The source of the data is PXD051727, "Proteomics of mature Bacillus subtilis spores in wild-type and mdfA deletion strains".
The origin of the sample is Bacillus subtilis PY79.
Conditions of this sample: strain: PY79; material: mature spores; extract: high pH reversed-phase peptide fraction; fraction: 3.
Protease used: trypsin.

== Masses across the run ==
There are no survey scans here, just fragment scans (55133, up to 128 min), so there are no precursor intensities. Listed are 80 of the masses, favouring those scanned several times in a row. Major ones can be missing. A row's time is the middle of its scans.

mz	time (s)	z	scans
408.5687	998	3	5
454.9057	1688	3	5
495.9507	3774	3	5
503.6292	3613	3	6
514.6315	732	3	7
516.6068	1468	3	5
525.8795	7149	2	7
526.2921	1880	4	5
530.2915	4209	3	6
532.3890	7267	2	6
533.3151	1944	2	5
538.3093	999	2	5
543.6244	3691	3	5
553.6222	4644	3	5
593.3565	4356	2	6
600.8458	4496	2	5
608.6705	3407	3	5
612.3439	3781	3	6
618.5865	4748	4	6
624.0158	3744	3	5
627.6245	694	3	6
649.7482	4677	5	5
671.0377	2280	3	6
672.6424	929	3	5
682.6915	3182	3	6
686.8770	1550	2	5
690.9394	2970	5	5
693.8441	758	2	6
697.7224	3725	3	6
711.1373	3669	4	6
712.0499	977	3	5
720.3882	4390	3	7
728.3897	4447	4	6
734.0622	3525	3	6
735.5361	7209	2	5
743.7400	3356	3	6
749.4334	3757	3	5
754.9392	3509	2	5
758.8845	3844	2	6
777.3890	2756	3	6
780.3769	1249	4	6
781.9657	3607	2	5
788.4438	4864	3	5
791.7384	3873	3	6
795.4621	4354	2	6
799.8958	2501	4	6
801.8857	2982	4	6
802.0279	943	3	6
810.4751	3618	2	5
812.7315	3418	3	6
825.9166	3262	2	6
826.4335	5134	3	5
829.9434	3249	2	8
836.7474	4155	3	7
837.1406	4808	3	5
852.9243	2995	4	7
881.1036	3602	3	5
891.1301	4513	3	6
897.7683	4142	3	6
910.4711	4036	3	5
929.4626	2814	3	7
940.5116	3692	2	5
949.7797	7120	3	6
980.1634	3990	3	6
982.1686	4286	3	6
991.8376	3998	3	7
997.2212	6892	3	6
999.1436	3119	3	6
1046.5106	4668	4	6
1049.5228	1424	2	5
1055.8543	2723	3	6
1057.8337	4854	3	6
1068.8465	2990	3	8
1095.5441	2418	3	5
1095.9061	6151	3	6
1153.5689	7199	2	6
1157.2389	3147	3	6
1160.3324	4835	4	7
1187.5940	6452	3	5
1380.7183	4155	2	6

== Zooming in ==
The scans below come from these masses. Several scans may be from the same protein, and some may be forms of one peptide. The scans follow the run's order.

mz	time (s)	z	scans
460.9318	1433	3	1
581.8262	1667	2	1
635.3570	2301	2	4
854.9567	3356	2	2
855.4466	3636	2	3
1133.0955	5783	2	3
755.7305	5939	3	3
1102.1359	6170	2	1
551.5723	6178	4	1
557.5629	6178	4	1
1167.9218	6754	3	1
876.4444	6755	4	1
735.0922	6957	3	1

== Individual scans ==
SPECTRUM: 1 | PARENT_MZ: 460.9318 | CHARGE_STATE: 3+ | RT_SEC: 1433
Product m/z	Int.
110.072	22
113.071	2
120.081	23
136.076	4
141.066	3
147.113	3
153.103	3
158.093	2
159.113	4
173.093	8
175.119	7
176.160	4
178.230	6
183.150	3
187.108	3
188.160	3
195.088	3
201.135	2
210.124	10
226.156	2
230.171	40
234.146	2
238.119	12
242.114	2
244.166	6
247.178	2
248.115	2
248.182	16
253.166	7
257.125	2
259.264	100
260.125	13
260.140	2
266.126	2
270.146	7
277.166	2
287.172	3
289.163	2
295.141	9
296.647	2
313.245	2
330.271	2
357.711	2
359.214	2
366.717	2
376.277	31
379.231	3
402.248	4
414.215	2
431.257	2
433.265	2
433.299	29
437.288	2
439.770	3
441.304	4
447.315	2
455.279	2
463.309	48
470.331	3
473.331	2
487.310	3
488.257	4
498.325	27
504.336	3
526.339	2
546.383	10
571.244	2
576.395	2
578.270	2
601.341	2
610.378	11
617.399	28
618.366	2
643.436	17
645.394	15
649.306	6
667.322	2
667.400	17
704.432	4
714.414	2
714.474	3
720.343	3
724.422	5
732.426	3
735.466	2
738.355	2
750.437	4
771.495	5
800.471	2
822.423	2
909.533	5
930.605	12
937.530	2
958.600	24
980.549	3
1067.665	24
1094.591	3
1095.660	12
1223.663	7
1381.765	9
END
Interpreted peaks: 110.072 (imm. H) | 230.171 (cleaved tag) | 296.647 (b7-H2O(2+)) | 376.277 (y1) | 433.299 (y2) | 546.383 (y3) | 643.436 (y4) | 649.306 (b8-H2O) | 667.322 (b8) | 714.474 (y5) | 720.343 (b9-H2O) | 738.355 (b9) | 771.495 (y6)
Proposed sequence: AGTSGVHGAPLGK(+229.16), 99%
Protein: Transketolase (tkt, P45694)

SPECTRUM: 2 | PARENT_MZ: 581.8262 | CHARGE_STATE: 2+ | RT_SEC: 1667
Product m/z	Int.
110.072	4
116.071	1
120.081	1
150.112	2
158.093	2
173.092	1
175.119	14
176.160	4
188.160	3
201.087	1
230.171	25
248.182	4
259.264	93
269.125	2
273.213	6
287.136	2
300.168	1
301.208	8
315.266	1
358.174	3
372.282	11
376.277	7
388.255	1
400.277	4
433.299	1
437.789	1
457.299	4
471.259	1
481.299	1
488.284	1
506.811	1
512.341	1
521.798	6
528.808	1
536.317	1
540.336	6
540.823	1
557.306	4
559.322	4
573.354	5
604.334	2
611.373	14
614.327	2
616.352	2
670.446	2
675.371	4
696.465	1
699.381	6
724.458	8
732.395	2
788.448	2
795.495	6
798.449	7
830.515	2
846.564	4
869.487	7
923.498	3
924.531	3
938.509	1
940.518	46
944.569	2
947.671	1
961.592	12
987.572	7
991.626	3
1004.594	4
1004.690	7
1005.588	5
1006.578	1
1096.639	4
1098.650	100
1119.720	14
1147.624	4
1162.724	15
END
Interpreted peaks: 158.093 (y1-NH3) | 175.119 (y1) | 230.171 (cleaved tag) | 273.213 (a1) | 287.136 (y2-NH3) | 301.208 (b1) | 358.174 (y3-NH3) | 372.282 (a2) | 400.277 (b2) | 457.299 (b3) | 471.259 (y4-NH3) | 488.284 (y4) | 540.336 (b4-CH4SO) | 559.322 (y5) | 604.334 (b4) | 611.373 (b5-CH4SO) | 675.371 (b5) | 699.381 (y7-CH4SO) | 724.458 (b6-CH4SO) | 788.448 (b6) | 795.495 (b7-CH4SO) | 798.449 (y8-CH4SO) | 924.531 (b8-CH4SO)
Proposed sequence: (+229.16)-AVGM(+15.99)AIAER, 90%
Protein: Transketolase (tkt, P45694)

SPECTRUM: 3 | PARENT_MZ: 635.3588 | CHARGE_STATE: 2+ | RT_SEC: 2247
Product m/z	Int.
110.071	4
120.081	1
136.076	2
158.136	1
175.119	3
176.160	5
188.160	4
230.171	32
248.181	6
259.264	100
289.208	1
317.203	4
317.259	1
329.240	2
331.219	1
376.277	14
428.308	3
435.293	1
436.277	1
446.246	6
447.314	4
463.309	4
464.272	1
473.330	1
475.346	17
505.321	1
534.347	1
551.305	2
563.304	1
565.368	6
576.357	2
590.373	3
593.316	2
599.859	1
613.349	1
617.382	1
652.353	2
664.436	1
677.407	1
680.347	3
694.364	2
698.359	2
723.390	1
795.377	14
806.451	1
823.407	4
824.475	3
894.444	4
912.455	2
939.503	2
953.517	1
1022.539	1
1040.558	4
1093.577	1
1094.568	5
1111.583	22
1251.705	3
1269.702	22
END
Interpreted peaks: 120.081 (imm. F) | 230.171 (cleaved tag) | 289.208 (a1) | 317.203 (b1) | 376.277 (y1) | 436.277 (a2) | 464.272 (b2) | 475.346 (y2) | 551.305 (b3) | 590.373 (y3) | 652.353 (a4) | 680.347 (b4) | 795.377 (b5) | 806.451 (y5) | 894.444 (b6) | 953.517 (y6)
Proposed sequence: (+229.16)-SFSEN(+0.98)VK(+229.16), 99%
Protein: Transketolase (tkt, P45694)

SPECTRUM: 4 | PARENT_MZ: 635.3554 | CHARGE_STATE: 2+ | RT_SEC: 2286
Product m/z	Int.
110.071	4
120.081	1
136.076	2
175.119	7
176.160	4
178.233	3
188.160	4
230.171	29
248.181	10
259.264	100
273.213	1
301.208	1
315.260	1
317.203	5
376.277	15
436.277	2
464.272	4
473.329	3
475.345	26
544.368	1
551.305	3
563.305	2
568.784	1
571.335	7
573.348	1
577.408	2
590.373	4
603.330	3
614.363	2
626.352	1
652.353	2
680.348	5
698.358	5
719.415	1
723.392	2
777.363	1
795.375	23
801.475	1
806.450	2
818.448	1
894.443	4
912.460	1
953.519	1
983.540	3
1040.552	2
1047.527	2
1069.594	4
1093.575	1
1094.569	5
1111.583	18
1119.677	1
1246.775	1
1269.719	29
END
Same precursor as scan 3. Recurring here: scan 3's b4, b5, b6, y1, y2, y3, y5 and y6.
Interpreted peaks: 120.081 (imm. F) | 230.171 (cleaved tag) | 317.203 (b1) | 376.277 (y1) | 436.277 (a2) | 464.272 (b2) | 475.345 (y2) | 551.305 (b3) | 573.348 (y3-NH3) | 590.373 (y3) | 626.352 (precursor-H2O(2+)) | 652.353 (a4) | 680.348 (b4) | 719.415 (y4) | 777.363 (b5-H2O) | 795.375 (b5) | 806.450 (y5) | 894.443 (b6) | 953.519 (y6) | 1269.719 (precursor)
Proposed sequence: (+229.16)-SFSEN(+0.98)VK(+229.16), 99%
Protein: Transketolase (tkt, P45694)

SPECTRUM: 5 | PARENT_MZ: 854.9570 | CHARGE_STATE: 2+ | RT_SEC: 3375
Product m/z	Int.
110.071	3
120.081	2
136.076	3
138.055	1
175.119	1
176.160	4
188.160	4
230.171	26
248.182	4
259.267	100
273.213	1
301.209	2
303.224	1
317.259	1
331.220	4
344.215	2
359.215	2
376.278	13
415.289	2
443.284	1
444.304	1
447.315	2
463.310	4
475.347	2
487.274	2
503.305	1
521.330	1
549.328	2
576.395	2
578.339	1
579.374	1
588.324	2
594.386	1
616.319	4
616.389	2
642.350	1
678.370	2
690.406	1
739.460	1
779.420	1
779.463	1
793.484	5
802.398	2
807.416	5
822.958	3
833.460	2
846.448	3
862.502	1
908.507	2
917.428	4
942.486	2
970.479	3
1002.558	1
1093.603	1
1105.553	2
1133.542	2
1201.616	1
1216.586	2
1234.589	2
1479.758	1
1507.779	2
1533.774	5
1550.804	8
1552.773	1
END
Interpreted peaks: 120.081 (imm. F) | 230.171 (cleaved tag) | 331.220 (a1) | 359.215 (b1) | 376.278 (y1) | 447.315 (y2) | 487.274 (b2) | 588.324 (a3) | 594.386 (y3) | 616.319 (b3) | 793.484 (y5) | 802.398 (b4) | 846.448 (precursor-NH3(2+)) | 1093.603 (y7)
Proposed sequence: (+229.16)-EQEWNAQFAK(+229.16), 99%
Protein: Transketolase (tkt, P45694)

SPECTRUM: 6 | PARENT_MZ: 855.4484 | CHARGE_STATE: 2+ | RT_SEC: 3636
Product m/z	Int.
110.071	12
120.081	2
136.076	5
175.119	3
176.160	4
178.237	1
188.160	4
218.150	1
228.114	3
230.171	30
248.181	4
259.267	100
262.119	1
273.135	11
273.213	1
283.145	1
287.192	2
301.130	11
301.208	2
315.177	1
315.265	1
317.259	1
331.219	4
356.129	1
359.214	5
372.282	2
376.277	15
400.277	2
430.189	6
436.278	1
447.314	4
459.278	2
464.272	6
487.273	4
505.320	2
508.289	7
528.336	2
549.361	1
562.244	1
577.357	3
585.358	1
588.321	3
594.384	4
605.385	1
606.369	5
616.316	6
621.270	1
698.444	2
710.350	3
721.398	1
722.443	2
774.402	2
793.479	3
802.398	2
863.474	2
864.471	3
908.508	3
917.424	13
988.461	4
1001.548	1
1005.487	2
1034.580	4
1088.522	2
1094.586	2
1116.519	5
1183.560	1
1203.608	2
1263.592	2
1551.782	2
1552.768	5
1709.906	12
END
Compared with scan 5, this peptide measures about 0.98 Da heavier. Shared peaks include that scan's b1, b2, b3, b4, y1, y2, y3 and y5. Moved by the same mass: that scan's y7 to 1094.586.
Interpreted peaks: 120.081 (imm. F) | 230.171 (cleaved tag) | 331.219 (a1) | 359.214 (b1) | 376.277 (y1) | 447.314 (y2) | 459.278 (a2) | 487.273 (b2) | 577.357 (y3-NH3) | 588.321 (a3) | 594.384 (y3) | 616.316 (b3) | 722.443 (y4) | 774.402 (a4) | 793.479 (y5) | 802.398 (b4) | 908.508 (y6) | 917.424 (b5) | 988.461 (b6) | 1088.522 (a7) | 1094.586 (y7) | 1116.519 (b7) | 1263.592 (b8) | 1709.906 (precursor)
Proposed sequence: (+229.16)-EQEWN(+0.98)AQFAK(+229.16), 99%
Protein: Transketolase (tkt, P45694)

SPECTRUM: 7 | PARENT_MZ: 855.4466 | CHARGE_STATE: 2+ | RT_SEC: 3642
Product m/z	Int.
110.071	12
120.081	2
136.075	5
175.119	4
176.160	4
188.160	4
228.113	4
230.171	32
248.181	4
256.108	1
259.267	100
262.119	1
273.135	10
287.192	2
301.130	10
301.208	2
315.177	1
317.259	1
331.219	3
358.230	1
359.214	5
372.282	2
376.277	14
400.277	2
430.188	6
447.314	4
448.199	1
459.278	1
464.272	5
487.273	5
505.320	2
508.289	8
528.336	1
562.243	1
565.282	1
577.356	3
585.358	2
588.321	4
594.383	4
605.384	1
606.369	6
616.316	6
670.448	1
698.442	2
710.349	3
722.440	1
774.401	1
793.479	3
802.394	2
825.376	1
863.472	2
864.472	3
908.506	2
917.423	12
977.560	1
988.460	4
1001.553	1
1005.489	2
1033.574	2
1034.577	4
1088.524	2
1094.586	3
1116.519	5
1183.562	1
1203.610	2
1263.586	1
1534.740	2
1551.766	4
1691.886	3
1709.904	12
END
Same precursor as scan 6 and at about the same time. Shared peaks include scan 6's b8, y1, y2, y3, y4, y5, y6 and y7.
Interpreted peaks: 120.081 (imm. F) | 230.171 (cleaved tag) | 331.219 (a1) | 359.214 (b1) | 376.277 (y1) | 447.314 (y2) | 459.278 (a2) | 487.273 (b2) | 577.356 (y3-NH3) | 588.321 (a3) | 594.383 (y3) | 616.316 (b3) | 722.440 (y4) | 774.401 (a4) | 793.479 (y5) | 802.394 (b4) | 908.506 (y6) | 917.423 (b5) | 988.460 (b6) | 1088.524 (a7) | 1094.586 (y7) | 1116.519 (b7) | 1263.586 (b8) | 1709.904 (precursor)
Proposed sequence: (+229.16)-EQEWN(+0.98)AQFAK(+229.16), 99%
Protein: Transketolase (tkt, P45694)

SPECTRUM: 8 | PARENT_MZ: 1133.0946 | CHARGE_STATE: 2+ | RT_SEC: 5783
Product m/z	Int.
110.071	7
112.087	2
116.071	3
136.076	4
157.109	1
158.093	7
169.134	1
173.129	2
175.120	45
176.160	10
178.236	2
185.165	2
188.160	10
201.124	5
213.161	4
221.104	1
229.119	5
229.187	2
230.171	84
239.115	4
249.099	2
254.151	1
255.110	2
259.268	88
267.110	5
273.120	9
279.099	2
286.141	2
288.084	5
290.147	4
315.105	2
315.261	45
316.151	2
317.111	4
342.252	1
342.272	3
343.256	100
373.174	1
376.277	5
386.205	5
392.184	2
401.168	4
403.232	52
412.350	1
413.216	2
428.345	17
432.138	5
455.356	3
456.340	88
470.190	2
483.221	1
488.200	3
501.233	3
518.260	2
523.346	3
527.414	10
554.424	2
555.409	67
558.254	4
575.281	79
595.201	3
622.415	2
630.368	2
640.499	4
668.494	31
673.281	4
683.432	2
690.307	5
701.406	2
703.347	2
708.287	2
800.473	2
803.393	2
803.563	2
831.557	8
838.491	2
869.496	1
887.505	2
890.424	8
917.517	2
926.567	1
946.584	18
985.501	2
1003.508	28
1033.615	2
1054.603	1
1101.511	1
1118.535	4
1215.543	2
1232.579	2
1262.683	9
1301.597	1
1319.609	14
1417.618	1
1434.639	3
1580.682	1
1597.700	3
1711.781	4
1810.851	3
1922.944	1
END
Interpreted peaks: 112.087 (imm. R-NH3) | 136.076 (imm. Y) | 157.109 (y1-H2O) | 158.093 (y1-NH3) | 173.129 (IS-CO internal) | 175.120 (y1) | 185.165 (IV-CO internal) | 201.124 (IS internal) | 213.161 (IV internal) | 229.119 (DI internal) | 230.171 (cleaved tag) | 273.120 (y2-NH3) | 279.099 (YD internal) | 286.141 (LDG internal) | 288.084 (DGD internal) | 290.147 (y2) | 315.261 (a1) | 316.151 (DIS internal) | 317.111 (DSN internal) | 343.256 (b1) | 373.174 (SLDG internal) | 386.205 (y3-NH3) | 392.184 (LYD internal) | 401.168 (LDGD internal) | 403.232 (y3) | 428.345 (a2) | 432.138 (DSND internal) | 456.340 (b2) | 501.233 (y4-NH3) | 518.260 (y4) | 527.414 (a3) | 555.409 (b3) | 558.254 (y5-NH3) | 575.281 (y5) | 640.499 (a4) | 668.494 (b4) | 673.281 (y6-NH3) | 690.307 (y6) | 803.393 (y7) | 803.563 (a5) | 831.557 (b5) | 890.424 (y8) | 946.584 (b6) | 985.501 (y9-H2O) | 1003.508 (y9) | 1033.615 (b7) | 1101.511 (y10-NH3) | 1118.535 (y10) | 1215.543 (y11-NH3) | 1232.579 (y11) | 1262.683 (b9) | 1301.597 (y12-H2O) | 1319.609 (y12) | 1417.618 (y13-NH3) | 1434.639 (y13) | 1580.682 (y14-NH3) | 1597.700 (y14) | 1922.944 (y17)
Proposed sequence: (+229.16)-LIVLYDSNDISLDGDLDR, 99%
Protein: Transketolase (tkt, P45694)

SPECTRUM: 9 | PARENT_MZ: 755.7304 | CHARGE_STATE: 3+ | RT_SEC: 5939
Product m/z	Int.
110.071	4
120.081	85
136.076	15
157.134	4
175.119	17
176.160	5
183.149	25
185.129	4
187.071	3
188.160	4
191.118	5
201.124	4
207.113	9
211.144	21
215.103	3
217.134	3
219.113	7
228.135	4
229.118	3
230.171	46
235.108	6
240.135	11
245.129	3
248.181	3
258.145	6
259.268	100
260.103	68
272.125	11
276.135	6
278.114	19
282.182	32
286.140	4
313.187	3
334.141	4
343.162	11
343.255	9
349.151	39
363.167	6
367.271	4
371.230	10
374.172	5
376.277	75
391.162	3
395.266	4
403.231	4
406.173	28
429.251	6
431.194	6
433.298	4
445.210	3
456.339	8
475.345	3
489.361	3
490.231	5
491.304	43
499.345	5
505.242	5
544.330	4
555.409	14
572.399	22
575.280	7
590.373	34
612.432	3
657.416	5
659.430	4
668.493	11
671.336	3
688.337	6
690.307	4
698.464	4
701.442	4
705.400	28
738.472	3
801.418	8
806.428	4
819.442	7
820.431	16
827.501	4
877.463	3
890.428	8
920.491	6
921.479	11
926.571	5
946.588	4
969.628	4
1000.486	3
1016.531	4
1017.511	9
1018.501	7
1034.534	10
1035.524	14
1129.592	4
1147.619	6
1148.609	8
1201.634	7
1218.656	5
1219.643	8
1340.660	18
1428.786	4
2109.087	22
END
The same neutral mass as scan 8, in a different charge state, but 3 min later. Recurring here: that scan's b3, b4, b6, y1, y3, y5, y6 and y8.
Interpreted peaks: 136.076 (imm. Y) | 175.119 (y1) | 230.171 (cleaved tag) | 343.255 (b1) | 403.231 (y3) | 456.339 (b2) | 555.409 (b3) | 575.280 (y5) | 668.493 (b4) | 690.307 (y6) | 890.428 (y8) | 946.588 (b6)
Proposed sequence: (+229.16)-LIVLYDSNDISLDGDLDR, 90%
Protein: Transketolase (tkt, P45694)

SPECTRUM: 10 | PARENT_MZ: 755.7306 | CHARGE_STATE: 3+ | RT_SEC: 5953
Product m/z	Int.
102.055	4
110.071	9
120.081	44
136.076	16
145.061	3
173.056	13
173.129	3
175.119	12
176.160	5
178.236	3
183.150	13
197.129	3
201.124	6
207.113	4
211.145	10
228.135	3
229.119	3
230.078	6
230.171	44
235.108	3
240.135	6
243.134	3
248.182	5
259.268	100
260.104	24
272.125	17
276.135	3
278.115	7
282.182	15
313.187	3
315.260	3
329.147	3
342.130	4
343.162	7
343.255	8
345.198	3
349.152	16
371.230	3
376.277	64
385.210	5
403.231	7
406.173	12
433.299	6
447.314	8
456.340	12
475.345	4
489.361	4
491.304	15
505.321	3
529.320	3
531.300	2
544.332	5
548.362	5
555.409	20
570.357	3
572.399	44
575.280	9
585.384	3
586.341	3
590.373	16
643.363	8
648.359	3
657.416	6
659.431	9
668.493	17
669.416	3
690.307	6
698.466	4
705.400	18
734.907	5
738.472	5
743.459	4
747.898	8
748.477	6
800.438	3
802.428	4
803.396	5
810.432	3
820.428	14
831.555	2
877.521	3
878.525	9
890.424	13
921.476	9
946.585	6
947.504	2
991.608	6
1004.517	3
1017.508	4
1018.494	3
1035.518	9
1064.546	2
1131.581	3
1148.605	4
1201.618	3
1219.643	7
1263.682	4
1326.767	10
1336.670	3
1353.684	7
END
The same precursor as scan 9 and at about the same time. The peaks in common include scan 9's b3, b4, b6, y1, y3, y5, y6 and y8.
Interpreted peaks: 136.076 (imm. Y) | 175.119 (y1) | 230.171 (cleaved tag) | 315.260 (a1) | 343.255 (b1) | 403.231 (y3) | 456.340 (b2) | 555.409 (b3) | 575.280 (y5) | 668.493 (b4) | 690.307 (y6) | 803.396 (y7) | 831.555 (b5) | 890.424 (y8) | 946.585 (b6)
Proposed sequence: (+229.16)-LIVLYDSNDISLDGDLDR, 90%
Protein: Transketolase (tkt, P45694)

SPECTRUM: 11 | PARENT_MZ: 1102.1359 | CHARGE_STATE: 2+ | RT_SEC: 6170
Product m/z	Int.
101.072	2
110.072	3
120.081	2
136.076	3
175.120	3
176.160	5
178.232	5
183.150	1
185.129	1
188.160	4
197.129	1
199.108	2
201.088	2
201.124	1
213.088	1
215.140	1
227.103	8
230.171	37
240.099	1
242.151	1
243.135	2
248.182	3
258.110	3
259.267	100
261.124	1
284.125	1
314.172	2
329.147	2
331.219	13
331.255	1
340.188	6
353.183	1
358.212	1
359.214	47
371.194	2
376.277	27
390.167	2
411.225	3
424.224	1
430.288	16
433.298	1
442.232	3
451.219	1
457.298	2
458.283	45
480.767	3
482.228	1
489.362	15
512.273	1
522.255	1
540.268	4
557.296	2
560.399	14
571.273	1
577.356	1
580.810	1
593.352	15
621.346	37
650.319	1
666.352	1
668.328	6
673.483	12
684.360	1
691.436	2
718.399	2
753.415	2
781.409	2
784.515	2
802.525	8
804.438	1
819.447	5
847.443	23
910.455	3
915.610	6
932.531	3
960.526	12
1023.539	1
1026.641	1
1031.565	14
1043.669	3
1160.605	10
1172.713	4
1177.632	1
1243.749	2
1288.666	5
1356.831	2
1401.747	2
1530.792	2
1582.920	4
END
Interpreted peaks: 101.072 (imm. Q) | 136.076 (imm. Y) | 185.129 (LA internal) | 199.108 (PE-CO internal) | 201.088 (AE internal) | 215.140 (EL-CO internal) | 227.103 (PE internal) | 230.171 (cleaved tag) | 240.099 (EQ-H2O internal) | 242.151 (QL internal) | 243.135 (EL internal) | 258.110 (EQ internal) | 261.124 (YP internal) | 314.172 (ELA internal) | 329.147 (AEQ internal) | 331.219 (a1) | 340.188 (PEL internal) | 353.183 (EQL-H2O internal) | 359.214 (b1) | 371.194 (EQL internal) | 376.277 (y1) | 390.167 (YPE internal) | 411.225 (PELA internal) | 430.288 (a2) | 442.232 (LAEQ internal) | 458.283 (b2) | 489.362 (y2) | 540.268 (PELAE internal) | 560.399 (y3) | 593.352 (a3) | 621.346 (b3) | 668.328 (PELAEQ internal) | 673.483 (y4) | 718.399 (b4) | 784.515 (y5-H2O) | 802.525 (y5) | 819.447 (a5) | 847.443 (b5) | 915.610 (y6) | 932.531 (a6) | 960.526 (b6) | 1026.641 (y7-NH3) | 1031.565 (b7) | 1043.669 (y7) | 1160.605 (b8) | 1172.713 (y8) | 1243.749 (y9) | 1288.666 (b9) | 1356.831 (y10) | 1401.747 (b10) | 1530.792 (b11) | 1582.920 (y12)
Proposed sequence: (+229.16)-EVYPELAEQLELAIK(+229.16), 99%
Protein: Transketolase (tkt, P45694)

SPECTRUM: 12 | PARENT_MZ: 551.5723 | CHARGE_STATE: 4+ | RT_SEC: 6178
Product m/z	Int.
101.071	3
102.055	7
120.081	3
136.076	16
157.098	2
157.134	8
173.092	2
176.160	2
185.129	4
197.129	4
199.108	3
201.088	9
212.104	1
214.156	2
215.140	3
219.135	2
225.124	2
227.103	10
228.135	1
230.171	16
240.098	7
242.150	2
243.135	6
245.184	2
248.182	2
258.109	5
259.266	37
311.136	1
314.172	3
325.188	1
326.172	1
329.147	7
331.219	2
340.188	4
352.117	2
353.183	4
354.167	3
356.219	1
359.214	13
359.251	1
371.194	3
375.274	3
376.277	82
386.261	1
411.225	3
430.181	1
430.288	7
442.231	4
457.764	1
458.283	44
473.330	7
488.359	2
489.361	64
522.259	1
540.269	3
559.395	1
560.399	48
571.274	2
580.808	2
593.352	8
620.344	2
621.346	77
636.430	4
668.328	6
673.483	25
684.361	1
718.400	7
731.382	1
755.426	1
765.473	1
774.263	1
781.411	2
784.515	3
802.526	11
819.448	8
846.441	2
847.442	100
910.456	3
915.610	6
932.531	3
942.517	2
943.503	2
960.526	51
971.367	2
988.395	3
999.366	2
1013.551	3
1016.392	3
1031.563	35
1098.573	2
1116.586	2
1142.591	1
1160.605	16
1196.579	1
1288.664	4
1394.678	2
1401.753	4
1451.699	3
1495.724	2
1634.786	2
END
Same neutral mass as scan 11, at another charge and at about the same time. Recurring here: scan 11's b9, b10, y1, y2, y3, y4, y5 and y6.
Interpreted peaks: 101.071 (imm. Q) | 102.055 (imm. E) | 136.076 (imm. Y) | 157.134 (LA-CO internal) | 173.092 (AE-CO internal) | 185.129 (LA internal) | 199.108 (PE-CO internal) | 201.088 (AE internal) | 214.156 (QL-CO internal) | 215.140 (EL-CO internal) | 225.124 (EL-H2O internal) | 227.103 (PE internal) | 230.171 (cleaved tag) | 240.098 (EQ-H2O internal) | 242.150 (QL internal) | 243.135 (EL internal) | 245.184 (y2(2+)) | 258.109 (EQ internal) | 311.136 (AEQ-H2O internal) | 314.172 (ELA internal) | 329.147 (AEQ internal) | 331.219 (a1) | 340.188 (PEL internal) | 353.183 (EQL-H2O internal) | 356.219 (LEL internal) | 359.214 (b1) | 359.251 (y1-NH3) | 371.194 (EQL internal) | 376.277 (y1) | 411.225 (PELA internal) | 430.288 (a2) | 442.231 (LAEQ internal) | 458.283 (b2) | 489.361 (y2) | 540.269 (PELAE internal) | 560.399 (y3) | 593.352 (a3) | 621.346 (b3) | 668.328 (PELAEQ internal) | 673.483 (y4) | 718.400 (b4) | 784.515 (y5-H2O) | 802.526 (y5) | 819.448 (a5) | 847.442 (b5) | 915.610 (y6) | 932.531 (a6) | 942.517 (b6-H2O) | 960.526 (b6) | 1013.551 (b7-H2O) | 1031.563 (b7) | 1142.591 (b8-H2O) | 1160.605 (b8) | 1288.664 (b9) | 1401.753 (b10)
Proposed sequence: (+229.16)-EVYPELAEQLELAIK(+229.16), 99%
Protein: Transketolase (tkt, P45694)

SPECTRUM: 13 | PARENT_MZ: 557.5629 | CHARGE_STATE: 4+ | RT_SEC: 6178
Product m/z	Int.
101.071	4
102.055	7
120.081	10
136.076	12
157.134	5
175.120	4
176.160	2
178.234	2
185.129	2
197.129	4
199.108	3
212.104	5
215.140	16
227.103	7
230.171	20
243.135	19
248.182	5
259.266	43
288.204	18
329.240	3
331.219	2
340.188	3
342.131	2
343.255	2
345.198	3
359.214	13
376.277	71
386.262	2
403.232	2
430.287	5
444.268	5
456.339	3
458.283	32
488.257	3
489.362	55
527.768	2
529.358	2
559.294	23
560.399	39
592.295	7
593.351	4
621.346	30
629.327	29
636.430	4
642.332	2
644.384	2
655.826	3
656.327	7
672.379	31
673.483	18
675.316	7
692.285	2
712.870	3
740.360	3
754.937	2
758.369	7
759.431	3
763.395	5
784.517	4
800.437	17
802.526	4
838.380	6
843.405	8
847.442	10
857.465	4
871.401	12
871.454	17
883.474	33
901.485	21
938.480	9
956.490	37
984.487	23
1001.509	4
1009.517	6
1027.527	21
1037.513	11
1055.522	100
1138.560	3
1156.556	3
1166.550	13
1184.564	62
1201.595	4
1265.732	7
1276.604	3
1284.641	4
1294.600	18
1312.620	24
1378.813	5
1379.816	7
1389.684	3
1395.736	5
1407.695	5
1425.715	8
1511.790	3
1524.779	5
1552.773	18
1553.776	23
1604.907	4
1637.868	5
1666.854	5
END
Against scan 12, this peptide measures about 23.96 Da heavier. The peaks in common include that scan's b1, b2, b3, y1, y2, y3, y4 and y5. Shifted by that mass: that scan's b5 to 871.401, b6 to 984.487, b7 to 1055.522, b8 to 1184.564, b9 to 1312.620.
Interpreted peaks: 101.071 (imm. Q) | 102.055 (imm. E) | 136.076 (imm. Y) | 157.134 (LA-CO internal) | 185.129 (LA internal) | 215.140 (LE-CO internal) | 230.171 (cleaved tag) | 243.135 (LE internal) | 331.219 (a1) | 359.214 (b1) | 376.277 (y1) | 430.287 (a2) | 458.283 (b2) | 489.362 (y2) | 560.399 (y3) | 593.351 (a3) | 621.346 (b3) | 673.483 (y4) | 692.285 (PE(+23.96)LAEQ internal) | 784.517 (y5-H2O) | 802.526 (y5) | 843.405 (a5) | 871.401 (b5) | 956.490 (a6) | 984.487 (b6) | 1027.527 (a7) | 1037.513 (b7-H2O) | 1055.522 (b7) | 1166.550 (b8-H2O) | 1184.564 (b8) | 1312.620 (b9) | 1407.695 (b10-H2O) | 1425.715 (b10)
Proposed sequence: (+229.16)-EVYPELAEQLELAIK(+229.16) and an aluminium ion in place of three protons (+23.958 Da), position not fixed by the fragments, 90%
Protein: Transketolase (tkt, P45694)

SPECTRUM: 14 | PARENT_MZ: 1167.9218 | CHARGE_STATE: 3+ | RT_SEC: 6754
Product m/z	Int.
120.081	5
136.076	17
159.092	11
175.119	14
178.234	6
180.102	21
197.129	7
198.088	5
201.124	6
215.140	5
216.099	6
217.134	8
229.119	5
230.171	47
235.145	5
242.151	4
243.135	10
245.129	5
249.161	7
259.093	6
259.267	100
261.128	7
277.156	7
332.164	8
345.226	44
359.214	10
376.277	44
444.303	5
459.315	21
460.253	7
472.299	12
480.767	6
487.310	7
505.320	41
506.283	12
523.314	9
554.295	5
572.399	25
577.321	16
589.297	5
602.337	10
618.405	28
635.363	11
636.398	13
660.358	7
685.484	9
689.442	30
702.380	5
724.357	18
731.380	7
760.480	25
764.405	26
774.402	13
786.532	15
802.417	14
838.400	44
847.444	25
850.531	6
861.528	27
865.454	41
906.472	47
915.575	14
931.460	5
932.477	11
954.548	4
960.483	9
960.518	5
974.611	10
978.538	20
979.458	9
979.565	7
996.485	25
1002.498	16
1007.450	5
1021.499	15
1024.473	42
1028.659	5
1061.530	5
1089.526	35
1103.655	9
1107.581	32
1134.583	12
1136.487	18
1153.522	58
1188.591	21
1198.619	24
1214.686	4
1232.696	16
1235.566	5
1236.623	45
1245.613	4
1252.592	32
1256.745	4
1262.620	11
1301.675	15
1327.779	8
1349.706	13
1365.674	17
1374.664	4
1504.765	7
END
Interpreted peaks: 120.081 (imm. F) | 136.076 (imm. Y) | 159.092 (imm. W) | 230.171 (cleaved tag) | 345.226 (y4(2+)) | 376.277 (y1) | 487.310 (y2-H2O) | 505.320 (y2) | 506.283 (b2) | 577.321 (b3) | 618.405 (y3) | 660.358 (b4-CH4SO) | 689.442 (y4) | 724.357 (b4) | 760.480 (y5) | 774.402 (b5-CH4SO) | 838.400 (b5) | 861.528 (y6) | 960.483 (b6-CH4SO) | 974.611 (y7) | 996.485 (a6) | 1007.450 (b6-NH3) | 1024.473 (b6) | 1089.526 (b7-CH4SO) | 1103.655 (y8) | 1136.487 (b7-NH3) | 1153.522 (b7) | 1188.591 (b8-CH4SO) | 1214.686 (y9-H2O) | 1232.696 (y9) | 1235.566 (b8-NH3) | 1252.592 (b8) | 1301.675 (b9-CH4SO) | 1327.779 (y10-H2O) | 1365.674 (b9)
Proposed sequence: (+229.16)-FEAM(+15.99)NWEVLYVEDGNNIEELTAAIEK(+229.16), 99%
Protein: Transketolase (tkt, P45694)

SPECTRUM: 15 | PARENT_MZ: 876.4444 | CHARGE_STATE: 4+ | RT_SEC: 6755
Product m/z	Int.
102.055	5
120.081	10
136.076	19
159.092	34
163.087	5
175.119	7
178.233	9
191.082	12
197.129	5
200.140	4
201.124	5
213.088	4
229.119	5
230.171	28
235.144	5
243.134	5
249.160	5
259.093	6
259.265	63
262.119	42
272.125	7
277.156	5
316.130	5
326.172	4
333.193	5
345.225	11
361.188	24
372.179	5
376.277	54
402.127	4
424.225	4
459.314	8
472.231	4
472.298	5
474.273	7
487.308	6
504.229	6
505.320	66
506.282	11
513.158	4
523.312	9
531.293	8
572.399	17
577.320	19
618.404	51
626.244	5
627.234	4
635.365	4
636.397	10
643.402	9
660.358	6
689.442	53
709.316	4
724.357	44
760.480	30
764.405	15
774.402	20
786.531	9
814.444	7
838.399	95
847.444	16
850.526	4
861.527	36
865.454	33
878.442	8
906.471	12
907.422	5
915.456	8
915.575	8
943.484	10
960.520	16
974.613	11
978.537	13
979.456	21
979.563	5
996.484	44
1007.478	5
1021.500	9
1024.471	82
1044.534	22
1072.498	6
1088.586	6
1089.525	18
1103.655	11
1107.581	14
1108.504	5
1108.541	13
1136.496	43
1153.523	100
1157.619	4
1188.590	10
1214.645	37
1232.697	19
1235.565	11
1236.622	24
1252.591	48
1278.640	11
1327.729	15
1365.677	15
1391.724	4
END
Interpreted peaks: 102.055 (imm. E) | 120.081 (imm. F) | 136.076 (imm. Y) | 159.092 (imm. W) | 201.124 (EV-CO internal) | 229.119 (EV internal) | 230.171 (cleaved tag) | 243.134 (IE internal) | 249.160 (LY-CO internal) | 259.093 (EE internal) | 277.156 (LY internal) | 316.130 (WE internal) | 345.225 (y4(2+)) | 372.179 (IEE internal) | 376.277 (y1) | 487.308 (y2-H2O) | 505.320 (y2) | 506.282 (b2) | 577.320 (b3) | 618.404 (y3) | 660.358 (b4-CH4SO) | 689.442 (y4) | 724.357 (b4) | 760.480 (y5) | 774.402 (b5-CH4SO) | 838.399 (b5) | 861.527 (y6) | 974.613 (y7) | 996.484 (a6) | 1024.471 (b6) | 1089.525 (b7-CH4SO) | 1103.655 (y8) | 1136.496 (b7-NH3) | 1153.523 (b7) | 1188.590 (b8-CH4SO) | 1232.697 (y9) | 1235.565 (b8-NH3) | 1252.591 (b8) | 1365.677 (b9)
Proposed sequence: (+229.16)-FEAM(+15.99)NWEVLYVEDGNNIEELTAAIEK(+229.16) isolated at M+1, 90%
Protein: Transketolase (tkt, P45694)

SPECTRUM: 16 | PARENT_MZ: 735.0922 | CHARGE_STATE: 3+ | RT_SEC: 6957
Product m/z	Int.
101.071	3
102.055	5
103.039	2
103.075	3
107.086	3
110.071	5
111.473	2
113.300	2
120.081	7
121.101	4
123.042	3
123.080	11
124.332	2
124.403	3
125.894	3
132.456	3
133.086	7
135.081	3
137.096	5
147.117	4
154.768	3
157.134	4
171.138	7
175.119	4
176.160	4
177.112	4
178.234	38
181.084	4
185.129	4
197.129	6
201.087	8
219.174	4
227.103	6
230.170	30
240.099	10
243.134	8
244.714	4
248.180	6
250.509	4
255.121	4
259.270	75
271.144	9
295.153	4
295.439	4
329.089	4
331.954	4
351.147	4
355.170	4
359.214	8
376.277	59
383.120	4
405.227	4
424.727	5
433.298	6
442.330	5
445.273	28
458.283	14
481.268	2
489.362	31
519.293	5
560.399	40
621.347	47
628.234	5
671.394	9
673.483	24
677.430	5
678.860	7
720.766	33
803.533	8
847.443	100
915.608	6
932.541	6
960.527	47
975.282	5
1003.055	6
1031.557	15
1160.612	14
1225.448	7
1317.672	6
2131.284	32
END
The same neutral mass as scan 11, in a different charge state, but 13 min later. Shared peaks include that scan's b6, b7, b8, y1, y2, y3, y4 and y6.
Interpreted peaks: 101.071 (imm. Q) | 102.055 (imm. E) | 157.134 (LA-CO internal) | 185.129 (LA internal) | 201.087 (AE internal) | 227.103 (PE internal) | 230.170 (cleaved tag) | 243.134 (EL internal) | 359.214 (b1) | 376.277 (y1) | 458.283 (b2) | 489.362 (y2) | 560.399 (y3) | 621.347 (b3) | 673.483 (y4) | 847.443 (b5) | 915.608 (y6) | 960.527 (b6) | 1031.557 (b7) | 1160.612 (b8)
Proposed sequence: (+229.16)-EVYPELAEQLELAIK(+229.16), 99%
Protein: Transketolase (tkt, P45694)

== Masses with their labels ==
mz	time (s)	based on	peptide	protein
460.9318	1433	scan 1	AGTSGVHGAPLGK(+229.16)	tkt
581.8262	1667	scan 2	(+229.16)-AVGM(+15.99)AIAER	tkt
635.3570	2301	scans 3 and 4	(+229.16)-SFSEN(+0.98)VK(+229.16)	tkt
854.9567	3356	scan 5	(+229.16)-EQEWNAQFAK(+229.16)	tkt
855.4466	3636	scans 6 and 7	(+229.16)-EQEWN(+0.98)AQFAK(+229.16)	tkt
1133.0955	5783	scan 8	(+229.16)-LIVLYDSNDISLDGDLDR	tkt
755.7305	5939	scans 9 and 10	(+229.16)-LIVLYDSNDISLDGDLDR	tkt
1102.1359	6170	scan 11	(+229.16)-EVYPELAEQLELAIK(+229.16)	tkt
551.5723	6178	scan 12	(+229.16)-EVYPELAEQLELAIK(+229.16)	tkt
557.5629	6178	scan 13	(+229.16)-EVYPELAEQLELAIK(+229.16), carrying an aluminium ion in place of three protons (+23.958 Da) at an undetermined site	tkt
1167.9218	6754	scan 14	(+229.16)-FEAM(+15.99)NWEVLYVEDGNNIEELTAAIEK(+229.16)	tkt
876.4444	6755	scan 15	(+229.16)-FEAM(+15.99)NWEVLYVEDGNNIEELTAAIEK(+229.16) isolated at M+1	tkt
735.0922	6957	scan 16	(+229.16)-EVYPELAEQLELAIK(+229.16)	tkt

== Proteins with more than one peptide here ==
- Scans 1, 2, 3, 4, 5, 6, 7, 8, 9, 10, 11, 12, 13, 14, 15 and 16: 7 peptides of Transketolase (tkt, P45694). These scans cover residues 124-132, 179-203, 206-231, 256-268, 308-317 and 320-334 of its 667 residues.